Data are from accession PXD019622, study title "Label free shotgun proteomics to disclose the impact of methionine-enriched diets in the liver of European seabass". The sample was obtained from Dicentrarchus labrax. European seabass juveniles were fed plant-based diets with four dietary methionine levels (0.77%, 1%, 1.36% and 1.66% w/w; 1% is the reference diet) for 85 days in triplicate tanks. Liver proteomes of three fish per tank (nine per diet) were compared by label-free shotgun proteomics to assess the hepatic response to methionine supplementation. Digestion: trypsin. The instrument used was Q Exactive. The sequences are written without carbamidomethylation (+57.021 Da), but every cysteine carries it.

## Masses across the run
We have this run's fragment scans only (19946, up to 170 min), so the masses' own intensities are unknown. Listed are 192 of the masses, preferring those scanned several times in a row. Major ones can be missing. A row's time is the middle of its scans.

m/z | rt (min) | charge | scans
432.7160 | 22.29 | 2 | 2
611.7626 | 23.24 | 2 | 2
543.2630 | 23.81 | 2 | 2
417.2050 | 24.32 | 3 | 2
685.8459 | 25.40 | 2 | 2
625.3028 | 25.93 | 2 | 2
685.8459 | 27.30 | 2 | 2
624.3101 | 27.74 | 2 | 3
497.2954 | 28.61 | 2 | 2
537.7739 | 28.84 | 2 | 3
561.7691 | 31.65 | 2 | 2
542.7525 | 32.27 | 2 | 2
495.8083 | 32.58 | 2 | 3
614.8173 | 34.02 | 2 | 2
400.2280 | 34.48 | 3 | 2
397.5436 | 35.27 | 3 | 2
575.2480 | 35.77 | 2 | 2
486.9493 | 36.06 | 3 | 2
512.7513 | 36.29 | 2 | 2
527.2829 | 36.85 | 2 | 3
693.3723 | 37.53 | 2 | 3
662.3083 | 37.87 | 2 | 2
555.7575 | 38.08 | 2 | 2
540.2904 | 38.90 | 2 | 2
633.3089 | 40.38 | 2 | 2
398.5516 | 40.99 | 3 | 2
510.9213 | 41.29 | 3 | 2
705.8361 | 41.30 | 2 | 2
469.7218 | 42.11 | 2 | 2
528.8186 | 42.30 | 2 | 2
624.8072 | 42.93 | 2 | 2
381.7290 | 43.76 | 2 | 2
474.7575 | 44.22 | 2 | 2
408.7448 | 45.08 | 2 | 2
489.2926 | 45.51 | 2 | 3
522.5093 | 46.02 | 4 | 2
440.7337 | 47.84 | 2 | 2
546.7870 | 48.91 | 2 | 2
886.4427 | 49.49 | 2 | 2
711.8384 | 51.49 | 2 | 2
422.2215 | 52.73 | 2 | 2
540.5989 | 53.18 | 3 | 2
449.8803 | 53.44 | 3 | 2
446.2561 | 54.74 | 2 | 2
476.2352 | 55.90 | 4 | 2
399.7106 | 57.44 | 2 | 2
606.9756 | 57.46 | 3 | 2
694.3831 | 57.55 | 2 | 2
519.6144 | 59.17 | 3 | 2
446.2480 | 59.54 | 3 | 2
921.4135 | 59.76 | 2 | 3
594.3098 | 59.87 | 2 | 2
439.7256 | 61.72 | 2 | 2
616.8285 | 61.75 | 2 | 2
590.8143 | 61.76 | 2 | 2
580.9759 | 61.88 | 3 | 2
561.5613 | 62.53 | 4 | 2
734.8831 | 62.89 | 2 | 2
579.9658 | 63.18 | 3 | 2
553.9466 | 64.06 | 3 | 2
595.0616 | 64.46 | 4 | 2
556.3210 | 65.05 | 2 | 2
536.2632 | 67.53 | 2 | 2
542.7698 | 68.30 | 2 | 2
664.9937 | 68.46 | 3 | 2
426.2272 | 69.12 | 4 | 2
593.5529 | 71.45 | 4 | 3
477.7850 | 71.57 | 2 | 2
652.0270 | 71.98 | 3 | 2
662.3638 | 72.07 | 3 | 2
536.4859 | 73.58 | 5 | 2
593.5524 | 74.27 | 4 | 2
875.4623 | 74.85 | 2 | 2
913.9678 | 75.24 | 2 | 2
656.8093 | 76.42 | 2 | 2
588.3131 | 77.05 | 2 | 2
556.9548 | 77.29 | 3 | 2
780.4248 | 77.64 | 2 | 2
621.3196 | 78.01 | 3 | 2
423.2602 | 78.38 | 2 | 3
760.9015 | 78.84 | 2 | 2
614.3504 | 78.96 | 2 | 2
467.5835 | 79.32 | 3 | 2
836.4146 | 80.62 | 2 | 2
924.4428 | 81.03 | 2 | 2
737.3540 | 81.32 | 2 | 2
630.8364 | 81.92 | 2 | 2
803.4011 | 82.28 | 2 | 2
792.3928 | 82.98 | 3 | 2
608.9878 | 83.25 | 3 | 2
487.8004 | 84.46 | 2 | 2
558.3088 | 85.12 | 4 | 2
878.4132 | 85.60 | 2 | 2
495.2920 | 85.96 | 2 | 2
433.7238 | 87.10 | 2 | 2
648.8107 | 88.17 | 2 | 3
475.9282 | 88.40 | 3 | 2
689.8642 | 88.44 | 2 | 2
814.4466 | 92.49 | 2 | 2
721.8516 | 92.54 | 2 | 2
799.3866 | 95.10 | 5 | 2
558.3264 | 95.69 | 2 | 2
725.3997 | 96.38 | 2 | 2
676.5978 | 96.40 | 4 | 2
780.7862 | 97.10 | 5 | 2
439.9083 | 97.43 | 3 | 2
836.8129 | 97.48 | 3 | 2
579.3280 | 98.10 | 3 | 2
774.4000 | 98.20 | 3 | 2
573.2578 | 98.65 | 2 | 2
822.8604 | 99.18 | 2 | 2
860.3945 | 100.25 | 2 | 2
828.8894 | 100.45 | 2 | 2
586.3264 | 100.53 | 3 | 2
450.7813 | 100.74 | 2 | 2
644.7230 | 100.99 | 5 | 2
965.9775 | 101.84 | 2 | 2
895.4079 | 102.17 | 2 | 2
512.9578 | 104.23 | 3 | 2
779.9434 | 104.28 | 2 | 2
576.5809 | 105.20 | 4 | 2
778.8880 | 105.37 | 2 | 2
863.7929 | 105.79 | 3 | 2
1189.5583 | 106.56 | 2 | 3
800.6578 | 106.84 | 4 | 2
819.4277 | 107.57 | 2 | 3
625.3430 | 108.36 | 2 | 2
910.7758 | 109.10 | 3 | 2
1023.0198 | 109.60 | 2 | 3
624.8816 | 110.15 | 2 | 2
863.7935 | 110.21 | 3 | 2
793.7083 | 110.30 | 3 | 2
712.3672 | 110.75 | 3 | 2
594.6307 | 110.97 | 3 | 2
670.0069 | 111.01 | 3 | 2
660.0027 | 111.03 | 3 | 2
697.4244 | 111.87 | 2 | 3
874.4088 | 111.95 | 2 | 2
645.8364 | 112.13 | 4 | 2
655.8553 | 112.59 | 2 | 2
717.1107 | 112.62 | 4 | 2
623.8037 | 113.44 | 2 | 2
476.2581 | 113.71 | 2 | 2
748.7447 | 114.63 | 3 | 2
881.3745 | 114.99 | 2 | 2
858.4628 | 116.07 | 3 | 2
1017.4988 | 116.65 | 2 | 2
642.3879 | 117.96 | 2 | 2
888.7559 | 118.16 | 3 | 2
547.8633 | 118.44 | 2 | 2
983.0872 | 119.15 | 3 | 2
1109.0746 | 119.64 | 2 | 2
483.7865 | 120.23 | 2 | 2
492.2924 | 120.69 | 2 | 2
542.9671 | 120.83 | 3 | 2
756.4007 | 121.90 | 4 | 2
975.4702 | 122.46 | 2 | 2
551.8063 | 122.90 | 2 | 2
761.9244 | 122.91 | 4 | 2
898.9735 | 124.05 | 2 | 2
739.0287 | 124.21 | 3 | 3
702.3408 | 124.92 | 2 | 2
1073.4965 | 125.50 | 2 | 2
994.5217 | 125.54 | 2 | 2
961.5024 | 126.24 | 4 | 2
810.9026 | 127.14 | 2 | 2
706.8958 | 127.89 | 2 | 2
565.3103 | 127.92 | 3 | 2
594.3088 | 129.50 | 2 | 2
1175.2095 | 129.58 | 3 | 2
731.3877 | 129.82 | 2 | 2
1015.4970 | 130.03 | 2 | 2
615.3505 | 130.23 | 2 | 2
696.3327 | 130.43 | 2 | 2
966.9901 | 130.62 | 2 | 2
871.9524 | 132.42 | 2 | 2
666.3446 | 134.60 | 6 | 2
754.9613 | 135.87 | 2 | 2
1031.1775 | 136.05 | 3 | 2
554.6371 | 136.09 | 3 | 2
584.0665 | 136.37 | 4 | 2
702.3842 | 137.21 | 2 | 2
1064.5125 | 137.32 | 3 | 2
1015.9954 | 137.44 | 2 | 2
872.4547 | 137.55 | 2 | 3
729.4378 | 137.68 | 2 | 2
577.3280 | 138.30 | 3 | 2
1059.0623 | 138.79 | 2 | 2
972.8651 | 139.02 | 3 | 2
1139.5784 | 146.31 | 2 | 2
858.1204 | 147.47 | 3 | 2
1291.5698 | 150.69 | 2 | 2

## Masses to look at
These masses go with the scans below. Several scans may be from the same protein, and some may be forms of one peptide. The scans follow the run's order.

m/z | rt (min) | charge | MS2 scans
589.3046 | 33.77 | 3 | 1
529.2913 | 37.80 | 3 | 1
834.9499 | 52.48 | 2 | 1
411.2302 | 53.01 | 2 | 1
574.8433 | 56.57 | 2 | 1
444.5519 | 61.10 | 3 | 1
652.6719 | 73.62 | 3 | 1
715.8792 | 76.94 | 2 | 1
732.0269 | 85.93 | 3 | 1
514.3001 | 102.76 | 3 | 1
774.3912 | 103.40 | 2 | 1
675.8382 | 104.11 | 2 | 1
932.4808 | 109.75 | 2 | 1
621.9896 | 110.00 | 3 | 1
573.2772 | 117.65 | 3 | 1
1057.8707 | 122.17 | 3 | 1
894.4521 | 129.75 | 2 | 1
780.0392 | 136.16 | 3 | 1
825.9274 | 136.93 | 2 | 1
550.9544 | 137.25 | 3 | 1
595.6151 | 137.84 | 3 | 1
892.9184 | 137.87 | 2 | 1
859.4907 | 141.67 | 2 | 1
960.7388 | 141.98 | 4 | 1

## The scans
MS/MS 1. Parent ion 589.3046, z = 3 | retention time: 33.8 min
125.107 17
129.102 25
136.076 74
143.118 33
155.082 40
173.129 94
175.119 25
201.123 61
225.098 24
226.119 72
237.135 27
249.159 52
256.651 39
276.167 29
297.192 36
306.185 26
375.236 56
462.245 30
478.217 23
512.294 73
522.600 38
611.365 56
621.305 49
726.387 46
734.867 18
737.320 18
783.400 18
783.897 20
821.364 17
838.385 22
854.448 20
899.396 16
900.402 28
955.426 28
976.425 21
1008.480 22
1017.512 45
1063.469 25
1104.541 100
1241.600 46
Fragment matches: y1 175.119, y2 276.167, y3 375.236, y4 512.294, y4++ 256.651, y5 611.365, y5++ 306.185, y6 726.387, y7 854.448, y8 1017.512, y9 1104.541, y10 1241.600, y10++ 621.305, y13++ 734.867, y14++ 783.400, y14+++ 522.600, b2 201.123, a2 173.129, int PG 155.082, int HS 225.098, int PGA 226.119, int VH 237.135, int PGAVH 462.245, imm(Y) 136.076, y14++ isotope 783.897
Shortlist:
1. LSPGAVHSYQDVHVTR [0.99]
Source protein: Ubiquinol-cytochrome c reductase core protein 2b (uqcrc2b, A0A8C4GX92)

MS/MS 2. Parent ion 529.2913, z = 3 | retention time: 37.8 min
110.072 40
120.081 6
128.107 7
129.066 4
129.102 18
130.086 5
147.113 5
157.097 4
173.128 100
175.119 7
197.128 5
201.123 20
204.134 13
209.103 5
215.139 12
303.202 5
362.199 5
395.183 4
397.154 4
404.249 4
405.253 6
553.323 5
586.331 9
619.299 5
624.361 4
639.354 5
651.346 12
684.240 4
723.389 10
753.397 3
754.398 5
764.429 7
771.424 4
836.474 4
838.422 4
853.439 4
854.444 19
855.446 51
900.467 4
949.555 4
Fragment matches: y1 147.113, y5 586.331, y6 723.389, y6++ 362.199, y7 836.474, y8 949.555, y1-H2O 129.102, y1-NH3 130.086, b5-H2O 619.299, a2 215.139, int AHW 395.183, imm(H) 110.072
Shortlist:
1. ELAHWIIHGRPEK [0.90]
Source protein: Sarcosine dehydrogenase, mitochondrial (sardh, A0A8C4IHZ6)

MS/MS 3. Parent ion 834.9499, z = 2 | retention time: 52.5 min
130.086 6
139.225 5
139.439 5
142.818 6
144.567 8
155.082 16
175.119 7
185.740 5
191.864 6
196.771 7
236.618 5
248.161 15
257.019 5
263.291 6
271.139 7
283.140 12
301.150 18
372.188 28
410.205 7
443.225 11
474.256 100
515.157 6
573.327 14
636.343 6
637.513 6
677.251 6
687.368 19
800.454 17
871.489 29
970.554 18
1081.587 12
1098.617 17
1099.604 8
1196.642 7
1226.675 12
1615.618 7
Fragment matches: y2 248.161, y4 474.256, y5 573.327, y6 687.368, y7 800.454, y8 871.489, y9 970.554, y10 1098.617, y11 1226.675, b3 301.150, b4 372.188, b5 443.225, y1-NH3 130.086, y10-NH3 1081.587, b2-H2O 155.082, b3-H2O 283.140, int QAA 271.139
Shortlist:
1. ATQAAQQVALNVPETK [0.99]
Source protein: Mitochondrial-processing peptidase subunit beta (A0A8P4JXU1)

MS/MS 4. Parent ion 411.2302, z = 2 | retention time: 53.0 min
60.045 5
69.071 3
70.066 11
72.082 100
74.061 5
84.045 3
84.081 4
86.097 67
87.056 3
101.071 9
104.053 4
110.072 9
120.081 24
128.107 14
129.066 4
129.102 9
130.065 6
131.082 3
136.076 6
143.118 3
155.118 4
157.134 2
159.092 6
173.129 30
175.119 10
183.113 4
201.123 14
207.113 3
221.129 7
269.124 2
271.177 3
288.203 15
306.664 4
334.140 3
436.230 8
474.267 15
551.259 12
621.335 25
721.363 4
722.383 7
Fragment matches: y1 175.119, y2 288.203, y4 474.267, y5 621.335, y6 722.383, b2 201.123, y2-NH3 271.177, b2-H2O 183.113, a2 173.129, int FGE 334.140, imm(V) 72.082, imm(T) 74.061, imm(E-H2O) 84.045, imm(L/I) 86.097, imm(F) 120.081
Shortlist:
1. VTFGELR [0.99]
Source protein: Acetoacetyl-CoA synthetase (aacs, A0A8C4HZ94)

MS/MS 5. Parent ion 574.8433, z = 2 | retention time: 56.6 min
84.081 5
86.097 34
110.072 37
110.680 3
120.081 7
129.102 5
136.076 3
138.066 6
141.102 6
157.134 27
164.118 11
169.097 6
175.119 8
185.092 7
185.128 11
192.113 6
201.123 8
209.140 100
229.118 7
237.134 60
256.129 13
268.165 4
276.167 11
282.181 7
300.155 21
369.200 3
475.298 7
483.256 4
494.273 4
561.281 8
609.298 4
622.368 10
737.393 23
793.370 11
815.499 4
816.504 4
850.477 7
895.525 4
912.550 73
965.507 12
Fragment matches: y1 175.119, y2 276.167, y7 815.499, y8 912.550, b2 237.134, y8-NH3 895.525, a2 209.140, int PA-CO 141.102, int PA 169.097, int VPA 268.165, int PAL 282.181, imm(L/I) 86.097, imm(H) 110.072, y7 isotope 816.504
Shortlist:
1. HVPALLLETR [0.90]
Source protein: Acetoacetyl-CoA synthetase (aacs, A0A8C4HZ94)
Looks chimeric with: ALDIDFATRK/2 at m/z 575.32, with b2 185.128, b3 300.155, y4 475.298, y5 622.368, y6 737.393, y7 850.477, y8 965.507

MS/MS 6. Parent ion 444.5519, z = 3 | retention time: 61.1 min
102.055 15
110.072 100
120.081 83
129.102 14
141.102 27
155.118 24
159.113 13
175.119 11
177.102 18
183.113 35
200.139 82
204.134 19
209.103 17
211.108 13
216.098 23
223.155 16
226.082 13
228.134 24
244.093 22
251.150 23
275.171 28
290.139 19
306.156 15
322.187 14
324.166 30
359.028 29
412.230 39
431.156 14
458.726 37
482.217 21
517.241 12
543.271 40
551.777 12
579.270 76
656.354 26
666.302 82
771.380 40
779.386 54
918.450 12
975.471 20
Fragment matches: y2 204.134, y3 275.171, y4 412.230, y5 543.271, y6 656.354, y7 771.380, y8 918.450, y9 975.471, b2 228.134, y1-H2O 129.102, b2-NH3 211.108, a2 200.139, int HA 209.103, int NE-CO 216.098, int NE-H2O 226.082, int NE 244.093, imm(E) 102.055, imm(H) 110.072, imm(F) 120.081
Shortlist:
1. INEGFDLMHAGK [0.99]
Source protein: S-(hydroxymethyl)glutathione dehydrogenase (A0A8C4IBH8)

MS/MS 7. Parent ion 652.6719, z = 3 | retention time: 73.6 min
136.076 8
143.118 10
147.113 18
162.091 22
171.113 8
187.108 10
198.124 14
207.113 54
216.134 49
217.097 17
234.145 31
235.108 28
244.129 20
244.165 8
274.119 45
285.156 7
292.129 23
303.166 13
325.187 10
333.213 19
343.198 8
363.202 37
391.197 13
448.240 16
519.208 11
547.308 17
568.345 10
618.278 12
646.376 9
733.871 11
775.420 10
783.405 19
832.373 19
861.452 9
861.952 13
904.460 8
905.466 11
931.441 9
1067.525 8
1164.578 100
Fragment matches: y1 147.113, y2 234.145, y3 333.213, y4 448.240, y5 547.308, y6 646.376, y7 775.420, y8 904.460, y9 1067.525, y10 1164.578, y13++ 733.871, y14++ 783.405, y16++ 861.452, b2 235.108, b3 292.129, b4 391.197, y2-H2O 216.134, b2-H2O 217.097, b3-H2O 274.119, a2 207.113, a4 363.202, int VS 187.108, int SGV 244.129, int SSK-H2O 285.156, int SSK 303.166, int SGVV 343.198, int PYEE 519.208, int PYEEV 618.278, imm(Y) 136.076, y16++ isotope 861.952
Shortlist:
1. FSGVVSSKPYEEVVDVSK [0.99]
Source protein: Acetoacetyl-CoA synthetase (aacs, A0A8C4HZ94)

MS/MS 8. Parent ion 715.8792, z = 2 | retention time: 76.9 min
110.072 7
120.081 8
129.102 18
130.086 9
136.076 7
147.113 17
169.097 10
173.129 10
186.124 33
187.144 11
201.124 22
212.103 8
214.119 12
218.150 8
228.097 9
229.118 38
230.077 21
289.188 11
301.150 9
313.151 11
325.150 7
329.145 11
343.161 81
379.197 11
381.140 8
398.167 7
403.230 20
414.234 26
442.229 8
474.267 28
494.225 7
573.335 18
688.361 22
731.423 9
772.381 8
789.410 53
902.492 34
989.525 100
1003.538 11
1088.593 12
Fragment matches: y1 147.113, y2 218.150, y3 289.188, y4 403.230, y5 474.267, y6 573.335, y7 688.361, y8 789.410, y9 902.492, y10 989.525, y11 1088.593, b2 229.118, b3 343.161, b4 442.229, y1-H2O 129.102, y1-NH3 130.086, y8-NH3 772.381, b3-H2O 325.150, a2 201.124, a4 414.234, int NV-CO 186.124, int NV 214.119, int DN 230.077, int NVS 301.150, int DNV 329.145
Shortlist:
1. IDNVSLTDVANAAK [0.99]
Source protein: Ubiquinol-cytochrome c reductase core protein 2b (uqcrc2b, A0A8C4GX92)

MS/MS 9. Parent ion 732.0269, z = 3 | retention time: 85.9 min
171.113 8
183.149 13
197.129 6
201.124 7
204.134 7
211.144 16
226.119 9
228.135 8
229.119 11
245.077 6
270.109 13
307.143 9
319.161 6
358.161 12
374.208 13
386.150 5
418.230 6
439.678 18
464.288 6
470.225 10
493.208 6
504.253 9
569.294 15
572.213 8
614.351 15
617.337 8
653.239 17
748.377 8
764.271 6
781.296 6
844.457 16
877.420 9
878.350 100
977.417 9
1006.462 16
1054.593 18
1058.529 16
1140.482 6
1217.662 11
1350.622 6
Fragment matches: y2 307.143, y4 493.208, y5 653.239, y6 781.296, y7 878.350, y7++ 439.678, y8 977.417, y9 1140.482, y11 1350.622, b8 844.457, b10 1054.593, b11 1217.662, y6-NH3 764.271, int PL-CO 183.149, int VP 197.129, int TV 201.124, int PL 211.144, int PQ 226.119, int PGD 270.109, int PLY 374.208, int PQC 386.150, int PGDTV 470.225, int PGDTVV 569.294, int PQCGE 572.213
Shortlist:
1. FKPGDTVVPLYVPQCGECK [0.90]
Source protein: S-(hydroxymethyl)glutathione dehydrogenase (A0A8C4IBH8)

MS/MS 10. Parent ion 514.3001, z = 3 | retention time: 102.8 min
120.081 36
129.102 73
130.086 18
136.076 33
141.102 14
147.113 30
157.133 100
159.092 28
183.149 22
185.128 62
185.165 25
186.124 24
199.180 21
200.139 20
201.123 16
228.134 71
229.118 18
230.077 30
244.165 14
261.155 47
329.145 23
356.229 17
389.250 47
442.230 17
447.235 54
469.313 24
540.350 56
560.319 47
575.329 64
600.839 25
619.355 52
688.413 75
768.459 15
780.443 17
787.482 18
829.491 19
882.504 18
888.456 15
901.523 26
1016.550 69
Fragment matches: y1 147.113, y3 261.155, y4 447.235, y5 560.319, y8 888.456, b2 186.124, b4 356.229, b5 469.313, b6 540.350, b8 768.459, b9 882.504, y1-H2O 129.102, y1-NH3 130.086, int GGI 228.134, int DNV 329.145, int IDNV 442.230, imm(W) 159.092
Shortlist:
1. KGGIIAIDNVLWGGK [0.99]
Source protein: Catechol-O-methyltransferase domain-containing protein 1 (COMTD1, E6ZHH2)

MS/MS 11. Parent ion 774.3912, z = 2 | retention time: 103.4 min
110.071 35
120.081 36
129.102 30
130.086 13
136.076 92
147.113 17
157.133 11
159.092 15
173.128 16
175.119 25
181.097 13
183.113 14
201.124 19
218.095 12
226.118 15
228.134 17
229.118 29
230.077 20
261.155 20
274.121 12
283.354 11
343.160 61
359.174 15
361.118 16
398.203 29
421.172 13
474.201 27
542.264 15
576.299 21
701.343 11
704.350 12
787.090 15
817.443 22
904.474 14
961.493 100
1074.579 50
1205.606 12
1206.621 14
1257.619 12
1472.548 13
Fragment matches: y1 147.113, y2 261.155, y5 576.299, y6 704.350, y7 817.443, y8 904.474, y9 961.493, y10 1074.579, b2 229.118, b3 343.160, b4 474.201, y1-H2O 129.102, y1-NH3 130.086, a2 201.124, int LN 228.134, int DN 230.077, int NML 359.174, int DNM 361.118
Shortlist:
1. LDNMLGSLQSDLNK [0.99]
Source protein: Paxillin (LOC127376265, A0A8C4EWQ3)

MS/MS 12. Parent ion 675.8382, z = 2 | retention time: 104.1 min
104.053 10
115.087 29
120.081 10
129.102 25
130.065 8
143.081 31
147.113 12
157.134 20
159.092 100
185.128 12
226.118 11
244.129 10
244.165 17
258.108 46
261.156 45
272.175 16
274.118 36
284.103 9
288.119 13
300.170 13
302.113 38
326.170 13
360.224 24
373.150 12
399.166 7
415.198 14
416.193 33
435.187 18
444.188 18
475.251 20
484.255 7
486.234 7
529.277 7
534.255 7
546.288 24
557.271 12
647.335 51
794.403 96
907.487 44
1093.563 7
Fragment matches: y1 147.113, y2 261.156, y3 360.224, y4 475.251, y5 546.288, y6 647.335, y7 794.403, y8 907.487, y9 1093.563, b2 143.081, b3 258.108, b4 444.188, b5 557.271, y1-H2O 129.102, y2-NH3 244.129, a2 115.087, a4 416.193, a5 529.277, int WL-CO 272.175, int DW-CO 274.118, int TAD 288.119, int WL 300.170, int DW 302.113, int ADW 373.150, int DWL 415.198, int FTAD 435.187, int ADWL 486.234, imm(F) 120.081, imm(W) 159.092
Shortlist:
1. AADWLFTADVNK [0.99]
Source protein: Sarcosine dehydrogenase, mitochondrial (sardh, A0A8C4IHZ6)

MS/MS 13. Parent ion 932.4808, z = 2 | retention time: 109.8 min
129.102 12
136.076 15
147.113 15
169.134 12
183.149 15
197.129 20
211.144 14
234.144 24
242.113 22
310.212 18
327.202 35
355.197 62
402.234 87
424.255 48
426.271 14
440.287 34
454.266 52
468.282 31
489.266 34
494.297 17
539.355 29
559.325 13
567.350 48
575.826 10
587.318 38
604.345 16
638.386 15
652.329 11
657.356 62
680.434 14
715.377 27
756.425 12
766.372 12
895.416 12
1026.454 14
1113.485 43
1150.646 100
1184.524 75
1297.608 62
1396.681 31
Fragment matches: y1 147.113, y2 234.144, y4 402.234, y5 489.266, y6 652.329, y7 766.372, y8 895.416, y9 1026.454, y10 1113.485, y11 1184.524, y12 1297.608, y13 1396.681, b2 211.144, b4 355.197, b5 468.282, b6 567.350, b7 680.434, y1-H2O 129.102, a2 183.149, a4 327.202, a5 440.287, a6 539.355, int PSG 242.113, int PSGLV 454.266, imm(Y) 136.076
Shortlist:
1. LPSGLVIASMENYSPASK [0.99]
Source protein: Ubiquinol-cytochrome c reductase core protein 2b (uqcrc2b, A0A8C4GX92)

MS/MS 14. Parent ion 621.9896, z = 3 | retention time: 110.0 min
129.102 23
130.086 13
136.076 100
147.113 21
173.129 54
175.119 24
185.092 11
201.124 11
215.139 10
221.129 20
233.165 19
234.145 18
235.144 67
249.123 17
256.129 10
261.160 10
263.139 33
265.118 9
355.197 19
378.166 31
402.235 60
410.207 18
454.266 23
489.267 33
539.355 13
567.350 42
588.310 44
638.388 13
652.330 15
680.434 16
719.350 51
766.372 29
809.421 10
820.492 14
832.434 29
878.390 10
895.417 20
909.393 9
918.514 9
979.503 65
The same neutral mass as scan 13, in a different charge state and at about the same time. Shared peaks include scan 13's b7, y1, y2, y4, y5, y6, y7 and y8.
Fragment matches: y1 147.113, y2 234.145, y4 402.235, y5 489.267, y6 652.330, y7 766.372, y8 895.417, b4 355.197, b6 567.350, b7 680.434, y1-H2O 129.102, y1-NH3 130.086, y8-NH3 878.390, b9-H2O 820.492, a6 539.355, int SPA 256.129, int PSGLV 454.266, imm(Y) 136.076
Shortlist:
1. LPSGLVIASMENYSPASK [0.98]
Source protein: Ubiquinol-cytochrome c reductase core protein 2b (uqcrc2b, A0A8C4GX92)

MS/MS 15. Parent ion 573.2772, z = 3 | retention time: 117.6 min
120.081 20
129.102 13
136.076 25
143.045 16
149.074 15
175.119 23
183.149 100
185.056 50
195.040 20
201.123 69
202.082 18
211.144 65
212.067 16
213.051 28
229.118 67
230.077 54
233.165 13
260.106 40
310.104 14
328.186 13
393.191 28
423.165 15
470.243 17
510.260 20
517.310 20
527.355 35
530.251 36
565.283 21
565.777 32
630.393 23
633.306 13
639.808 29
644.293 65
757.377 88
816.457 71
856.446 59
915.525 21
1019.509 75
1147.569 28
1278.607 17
Fragment matches: y1 175.119, y3 393.191, y4 530.251, y5 644.293, y6 757.377, y7 856.446, y8 1019.509, y8++ 510.260, y9 1147.569, y10 1278.607, y10++ 639.808, b2 230.077, y9-H2O++ 565.283, y9-NH3++ 565.777, b2-H2O 212.067, b2-NH3 213.051, b3-NH3 310.104, a2 202.082, int PL-CO 183.149, int PL 211.144, int MQ 260.106, int PLMQ 470.243, int PLMQY 633.306, imm(Y) 136.076
Shortlist:
1. DNPLMQYVLNHSMR [0.99]
Source protein: Catechol-O-methyltransferase domain-containing protein 1 (COMTD1, E6ZHH2)
Looks chimeric with: DLVGELATAVR/2 at m/z 572.32, with b2 229.118, b3 328.186, y5 517.310, y6 630.393, y8 816.457, y9 915.525

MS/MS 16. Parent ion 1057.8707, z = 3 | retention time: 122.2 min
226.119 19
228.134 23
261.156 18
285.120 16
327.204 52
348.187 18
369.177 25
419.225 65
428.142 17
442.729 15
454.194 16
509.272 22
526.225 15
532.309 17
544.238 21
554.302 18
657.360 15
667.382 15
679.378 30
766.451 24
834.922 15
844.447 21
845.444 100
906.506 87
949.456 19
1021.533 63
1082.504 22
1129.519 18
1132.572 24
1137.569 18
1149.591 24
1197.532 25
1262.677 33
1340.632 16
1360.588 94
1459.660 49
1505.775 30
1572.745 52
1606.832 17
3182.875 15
Fragment matches: y2 261.156, y3 348.187, y4 419.225, y5 532.309, y6 679.378, y9 906.506, y10 1021.533, y11 1149.591, y12 1262.677, y14 1505.775, y15 1606.832, b3 327.204, b6 657.360, y11-NH3 1132.572, int GGL 228.134
Shortlist:
1. NVISKDLEEETGLHTGWIQN[Deamidated]GGLFIASNK [0.90]
Source protein: Sarcosine dehydrogenase, mitochondrial (sardh, A0A8C4IHZ6)

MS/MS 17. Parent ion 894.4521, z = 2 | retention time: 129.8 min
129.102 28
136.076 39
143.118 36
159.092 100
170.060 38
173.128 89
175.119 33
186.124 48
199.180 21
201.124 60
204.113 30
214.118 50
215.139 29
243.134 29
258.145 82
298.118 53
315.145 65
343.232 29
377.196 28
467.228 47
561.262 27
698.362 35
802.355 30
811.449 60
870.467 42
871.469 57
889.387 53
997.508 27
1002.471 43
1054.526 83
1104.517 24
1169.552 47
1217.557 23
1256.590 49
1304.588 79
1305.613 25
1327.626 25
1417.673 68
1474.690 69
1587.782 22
Fragment matches: y1 175.119, y3 377.196, y6 802.355, y7 889.387, y8 1002.471, y10 1217.557, y11 1304.588, y12 1417.673, y14 1587.782, b2 201.124, b3 258.145, a2 173.128, imm(Y) 136.076
Shortlist:
1. TVGILSNTISFYDMAR [0.99]
Source protein: H(+)-transporting two-sector ATPase (ATP6V1A, E6ZIT2)
Looks chimeric with: WQFASDGADIGFGVYR/2 at m/z 894.92, with b2 315.145, y6 698.362, y7 811.449, y9 997.508, y10 1054.526, y11 1169.552, y12 1256.590, y13 1327.626, y14 1474.690

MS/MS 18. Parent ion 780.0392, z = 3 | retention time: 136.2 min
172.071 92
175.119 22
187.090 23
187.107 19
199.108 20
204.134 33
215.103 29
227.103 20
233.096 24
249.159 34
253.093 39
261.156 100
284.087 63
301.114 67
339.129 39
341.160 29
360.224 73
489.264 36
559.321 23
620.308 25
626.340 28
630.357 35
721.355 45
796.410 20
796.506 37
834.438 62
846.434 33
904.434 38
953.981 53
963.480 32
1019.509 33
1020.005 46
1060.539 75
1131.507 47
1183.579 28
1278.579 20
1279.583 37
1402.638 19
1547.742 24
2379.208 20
Fragment matches: y2 204.134, y3 261.156, y4 360.224, y5 489.264, y6 620.308, y7 721.355, y8 834.438, y9 963.480, y10 1060.539, y14++ 796.410, y17++ 953.981, y18++ 1019.509, b2 172.071, b3 301.114, b10 1131.507, b11 1278.579, y2-NH3 187.107, b3-NH3 284.087, int PE-CO 199.108, int PE 227.103, int TM 233.096, y18++ isotope 1020.005
Shortlist:
1. GNEMSEVLRDFPELTMEVGGK [0.99]
Source protein: H(+)-transporting two-sector ATPase (ATP6V1A, E6ZIT2)

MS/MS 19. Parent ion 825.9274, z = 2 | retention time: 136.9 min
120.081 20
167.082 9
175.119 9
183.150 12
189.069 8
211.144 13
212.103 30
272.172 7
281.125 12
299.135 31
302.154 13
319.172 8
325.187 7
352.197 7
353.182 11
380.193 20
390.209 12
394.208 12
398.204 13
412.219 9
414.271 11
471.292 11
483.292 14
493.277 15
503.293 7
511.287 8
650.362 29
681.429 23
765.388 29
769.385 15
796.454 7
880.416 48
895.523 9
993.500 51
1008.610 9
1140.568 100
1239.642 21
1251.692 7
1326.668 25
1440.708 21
Fragment matches: y1 175.119, y3 319.172, y4 390.209, y5 503.293, y6 650.362, y7 765.388, y8 880.416, y9 993.500, y10 1140.568, y11 1239.642, y12 1326.668, y13 1440.708, y14++ 769.385, b2 211.144, b3 325.187, b4 412.219, b5 511.287, b4-H2O 394.208, b5-H2O 493.277, a2 183.150, a5 483.292, int PN 212.103, int PNS-H2O 281.125, int PNS 299.135, int PNSV 398.204, imm(F) 120.081
Shortlist:
1. IPNSVFLDDFLASGR [0.99]
Source protein: Acetoacetyl-CoA synthetase (aacs, A0A8C4HZ94)

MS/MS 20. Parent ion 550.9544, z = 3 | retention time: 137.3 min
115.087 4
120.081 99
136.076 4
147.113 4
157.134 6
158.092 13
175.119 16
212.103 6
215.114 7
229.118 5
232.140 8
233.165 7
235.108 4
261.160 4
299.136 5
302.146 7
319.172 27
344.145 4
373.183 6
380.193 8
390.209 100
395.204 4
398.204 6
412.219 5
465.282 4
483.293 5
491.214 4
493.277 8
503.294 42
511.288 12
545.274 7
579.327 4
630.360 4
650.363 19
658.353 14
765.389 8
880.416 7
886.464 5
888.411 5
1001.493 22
Same neutral mass as scan 19, in a different charge state and at about the same time. The peaks in common include scan 19's b5, y1, y3, y4, y5, y6, y7 and y8.
Fragment matches: y1 175.119, y2 232.140, y3 319.172, y4 390.209, y5 503.294, y6 650.363, y7 765.389, y8 880.416, b4 412.219, b5 511.288, b6 658.353, b8 886.464, b9 1001.493, y1-NH3 158.092, y2-NH3 215.114, y3-NH3 302.146, y4-NH3 373.183, b5-H2O 493.277, a5 483.293, a6 630.360, parent-NH3+++ 545.274, int PN 212.103, int LD 229.118, int FL-CO 233.165, int FL 261.160, int PNS 299.136, int LDD 344.145, int PNSV 398.204, int FLDD 491.214, imm(F) 120.081
Shortlist:
1. IPNSVFLDDFLASGR [0.99]
Source protein: Acetoacetyl-CoA synthetase (aacs, A0A8C4HZ94)

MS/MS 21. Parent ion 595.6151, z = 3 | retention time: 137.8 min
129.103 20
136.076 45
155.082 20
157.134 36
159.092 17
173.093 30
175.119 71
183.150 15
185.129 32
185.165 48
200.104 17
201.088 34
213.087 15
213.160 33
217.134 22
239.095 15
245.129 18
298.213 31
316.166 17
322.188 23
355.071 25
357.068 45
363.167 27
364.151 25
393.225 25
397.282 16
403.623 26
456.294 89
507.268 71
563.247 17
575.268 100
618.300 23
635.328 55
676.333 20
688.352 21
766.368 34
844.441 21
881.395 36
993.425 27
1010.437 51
Fragment matches: y1 175.119, y2 322.188, y3 393.225, y4 507.268, y5 635.328, y6 766.368, y7 881.395, y8 1010.437, b2 201.088, b3 364.151, b5 563.247, b6 676.333, y5-NH3 618.300, a2 173.093, int LV-CO 185.165, int AQ 200.104, int LV 213.160, int YAQ 363.167, imm(Y) 136.076
Shortlist:
1. AEYAQLVEDMQNAFR [0.99]
Source protein: H(+)-transporting two-sector ATPase (ATP6V1A, E6ZIT2)

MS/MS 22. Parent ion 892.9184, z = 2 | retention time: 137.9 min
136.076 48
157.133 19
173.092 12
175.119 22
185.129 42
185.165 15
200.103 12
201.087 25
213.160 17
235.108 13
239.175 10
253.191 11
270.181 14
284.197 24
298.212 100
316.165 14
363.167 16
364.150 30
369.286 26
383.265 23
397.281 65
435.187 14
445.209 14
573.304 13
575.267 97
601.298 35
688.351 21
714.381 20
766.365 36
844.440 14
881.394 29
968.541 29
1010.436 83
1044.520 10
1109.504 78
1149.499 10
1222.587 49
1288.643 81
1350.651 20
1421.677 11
Same neutral mass as scan 21, at another charge and at about the same time. Recurring here: that scan's b2, b3, y1, y6, y7 and y8.
Fragment matches: y1 175.119, y6 766.365, y7 881.394, y8 1010.436, y9 1109.504, y10 1222.587, y11 1350.651, y12 1421.677, b2 201.087, b3 364.150, b4 435.187, a2 173.092, int YAQ 363.167, imm(Y) 136.076
Shortlist:
1. AEYAQLVEDMQNAFR [0.99]
Source protein: H(+)-transporting two-sector ATPase (ATP6V1A, E6ZIT2)

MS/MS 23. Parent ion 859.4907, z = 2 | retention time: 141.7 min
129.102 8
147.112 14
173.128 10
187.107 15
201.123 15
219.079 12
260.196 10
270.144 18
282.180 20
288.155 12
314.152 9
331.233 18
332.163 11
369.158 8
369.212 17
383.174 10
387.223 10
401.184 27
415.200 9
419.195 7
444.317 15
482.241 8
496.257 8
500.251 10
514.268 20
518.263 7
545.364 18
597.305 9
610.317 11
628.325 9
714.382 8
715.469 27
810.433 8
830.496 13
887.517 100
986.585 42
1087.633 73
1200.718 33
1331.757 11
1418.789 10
Fragment matches: y1 147.112, y2 260.196, y3 331.233, y4 444.317, y5 545.364, y7 715.469, y8 830.496, y9 887.517, y10 986.585, y11 1087.633, y12 1200.718, y13 1331.757, y14 1418.789, b2 187.107, b4 387.223, b5 518.263, y1-H2O 129.102, b3-H2O 282.180, b4-H2O 369.212, b5-H2O 500.251, b7-H2O 714.382, int SL-CO 173.128, int SL 201.123, int SM 219.079, int SLS-H2O 270.144, int SLS 288.155, int LSM-H2O 314.152, int LSM 332.163, int SLSM 419.195
Shortlist:
1. VSLSMLTVGDGLTLAIK [0.99]
Source protein: Catechol-O-methyltransferase domain-containing protein 1 (COMTD1, E6ZHH2)

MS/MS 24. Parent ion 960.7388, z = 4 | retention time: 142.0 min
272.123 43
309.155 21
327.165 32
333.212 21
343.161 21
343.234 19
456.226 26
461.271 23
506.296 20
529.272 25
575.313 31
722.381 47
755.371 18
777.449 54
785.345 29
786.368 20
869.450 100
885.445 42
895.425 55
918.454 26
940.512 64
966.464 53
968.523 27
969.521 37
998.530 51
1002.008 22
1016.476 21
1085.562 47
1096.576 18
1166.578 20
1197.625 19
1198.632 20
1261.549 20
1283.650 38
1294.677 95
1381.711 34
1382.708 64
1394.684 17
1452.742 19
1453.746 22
Fragment matches: y3 343.234, y4 506.296, y7 777.449, y8 940.512, y11 1283.650, b8 885.445, b9 998.530, b10 1085.562, b18++ 1002.008, b31+++ 1166.578, int PLMN 456.226
Shortlist:
1. VYGIESHVLSPAETKDLYPLMNVDDLYGTLYVPK [0.90]
Source protein: Sarcosine dehydrogenase, mitochondrial (sardh, A0A8C4IHZ6)

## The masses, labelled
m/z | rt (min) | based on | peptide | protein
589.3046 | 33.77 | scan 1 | LSPGAVHSYQDVHVTR | uqcrc2b
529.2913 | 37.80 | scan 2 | ELAHWIIHGRPEK | sardh
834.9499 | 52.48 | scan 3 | ATQAAQQVALNVPETK | Mitochondrial-processing peptidase subunit beta (A0A8P4JXU1)
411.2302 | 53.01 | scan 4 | VTFGELR | aacs
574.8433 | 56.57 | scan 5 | HVPALLLETR | aacs
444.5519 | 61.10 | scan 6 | INEGFDLMHAGK | S-(hydroxymethyl)glutathione dehydrogenase (A0A8C4IBH8)
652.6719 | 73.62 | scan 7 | FSGVVSSKPYEEVVDVSK | aacs
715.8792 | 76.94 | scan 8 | IDNVSLTDVANAAK | uqcrc2b
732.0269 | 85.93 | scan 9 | FKPGDTVVPLYVPQCGECK | S-(hydroxymethyl)glutathione dehydrogenase (A0A8C4IBH8)
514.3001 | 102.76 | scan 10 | KGGIIAIDNVLWGGK | COMTD1
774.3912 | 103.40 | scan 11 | LDNMLGSLQSDLNK | Paxillin (A0A8C4EWQ3)
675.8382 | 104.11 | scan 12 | AADWLFTADVNK | sardh
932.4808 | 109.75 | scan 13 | LPSGLVIASMENYSPASK | uqcrc2b
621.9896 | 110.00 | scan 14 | LPSGLVIASMENYSPASK | uqcrc2b
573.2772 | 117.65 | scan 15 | DNPLMQYVLNHSMR | COMTD1
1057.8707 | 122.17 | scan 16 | NVISKDLEEETGLHTGWIQN[Deamidated]GGLFIASNK | sardh
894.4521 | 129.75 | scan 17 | TVGILSNTISFYDMAR | ATP6V1A
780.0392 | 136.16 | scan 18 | GNEMSEVLRDFPELTMEVGGK | ATP6V1A
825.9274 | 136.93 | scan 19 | IPNSVFLDDFLASGR | aacs
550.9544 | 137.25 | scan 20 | IPNSVFLDDFLASGR | aacs
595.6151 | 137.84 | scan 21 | AEYAQLVEDMQNAFR | ATP6V1A
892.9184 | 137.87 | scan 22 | AEYAQLVEDMQNAFR | ATP6V1A
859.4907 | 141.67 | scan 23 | VSLSMLTVGDGLTLAIK | COMTD1
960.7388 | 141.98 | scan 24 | VYGIESHVLSPAETKDLYPLMNVDDLYGTLYVPK | sardh

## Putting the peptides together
- Scans 1, 8, 13 and 14: 3 peptides of Ubiquinol-cytochrome c reductase core protein 2b (uqcrc2b, A0A8C4GX92). These scans cover residues 33-66 and 422-435 of its 459 residues.
- Scans 2, 12, 16 and 24: 4 peptides of Sarcosine dehydrogenase, mitochondrial (sardh, A0A8C4IHZ6). These scans cover residues 128-156, 171-204, 420-432 and 586-597 of its 916 residues.
- Scans 4, 5, 7, 19 and 20: 4 peptides of Acetoacetyl-CoA synthetase (aacs, A0A8C4HZ94). These scans cover residues 70-87, 131-137, 255-269 and 619-628 of its 676 residues.
- Scans 6 and 9: 2 peptides of S-(hydroxymethyl)glutathione dehydrogenase (A0A8C4IBH8). These scans cover residues 128-146 and 400-411 of its 419 residues.
- Scans 10, 15 and 23: 3 peptides of Catechol-O-methyltransferase domain-containing protein 1 (COMTD1, E6ZHH2). These scans cover residues 45-58, 198-212 and 239-255 of its 256 residues.
- Scans 17, 18, 21 and 22: 3 peptides of H(+)-transporting two-sector ATPase (ATP6V1A, E6ZIT2). These scans cover residues 281-301, 537-552 and 599-613 of its 617 residues.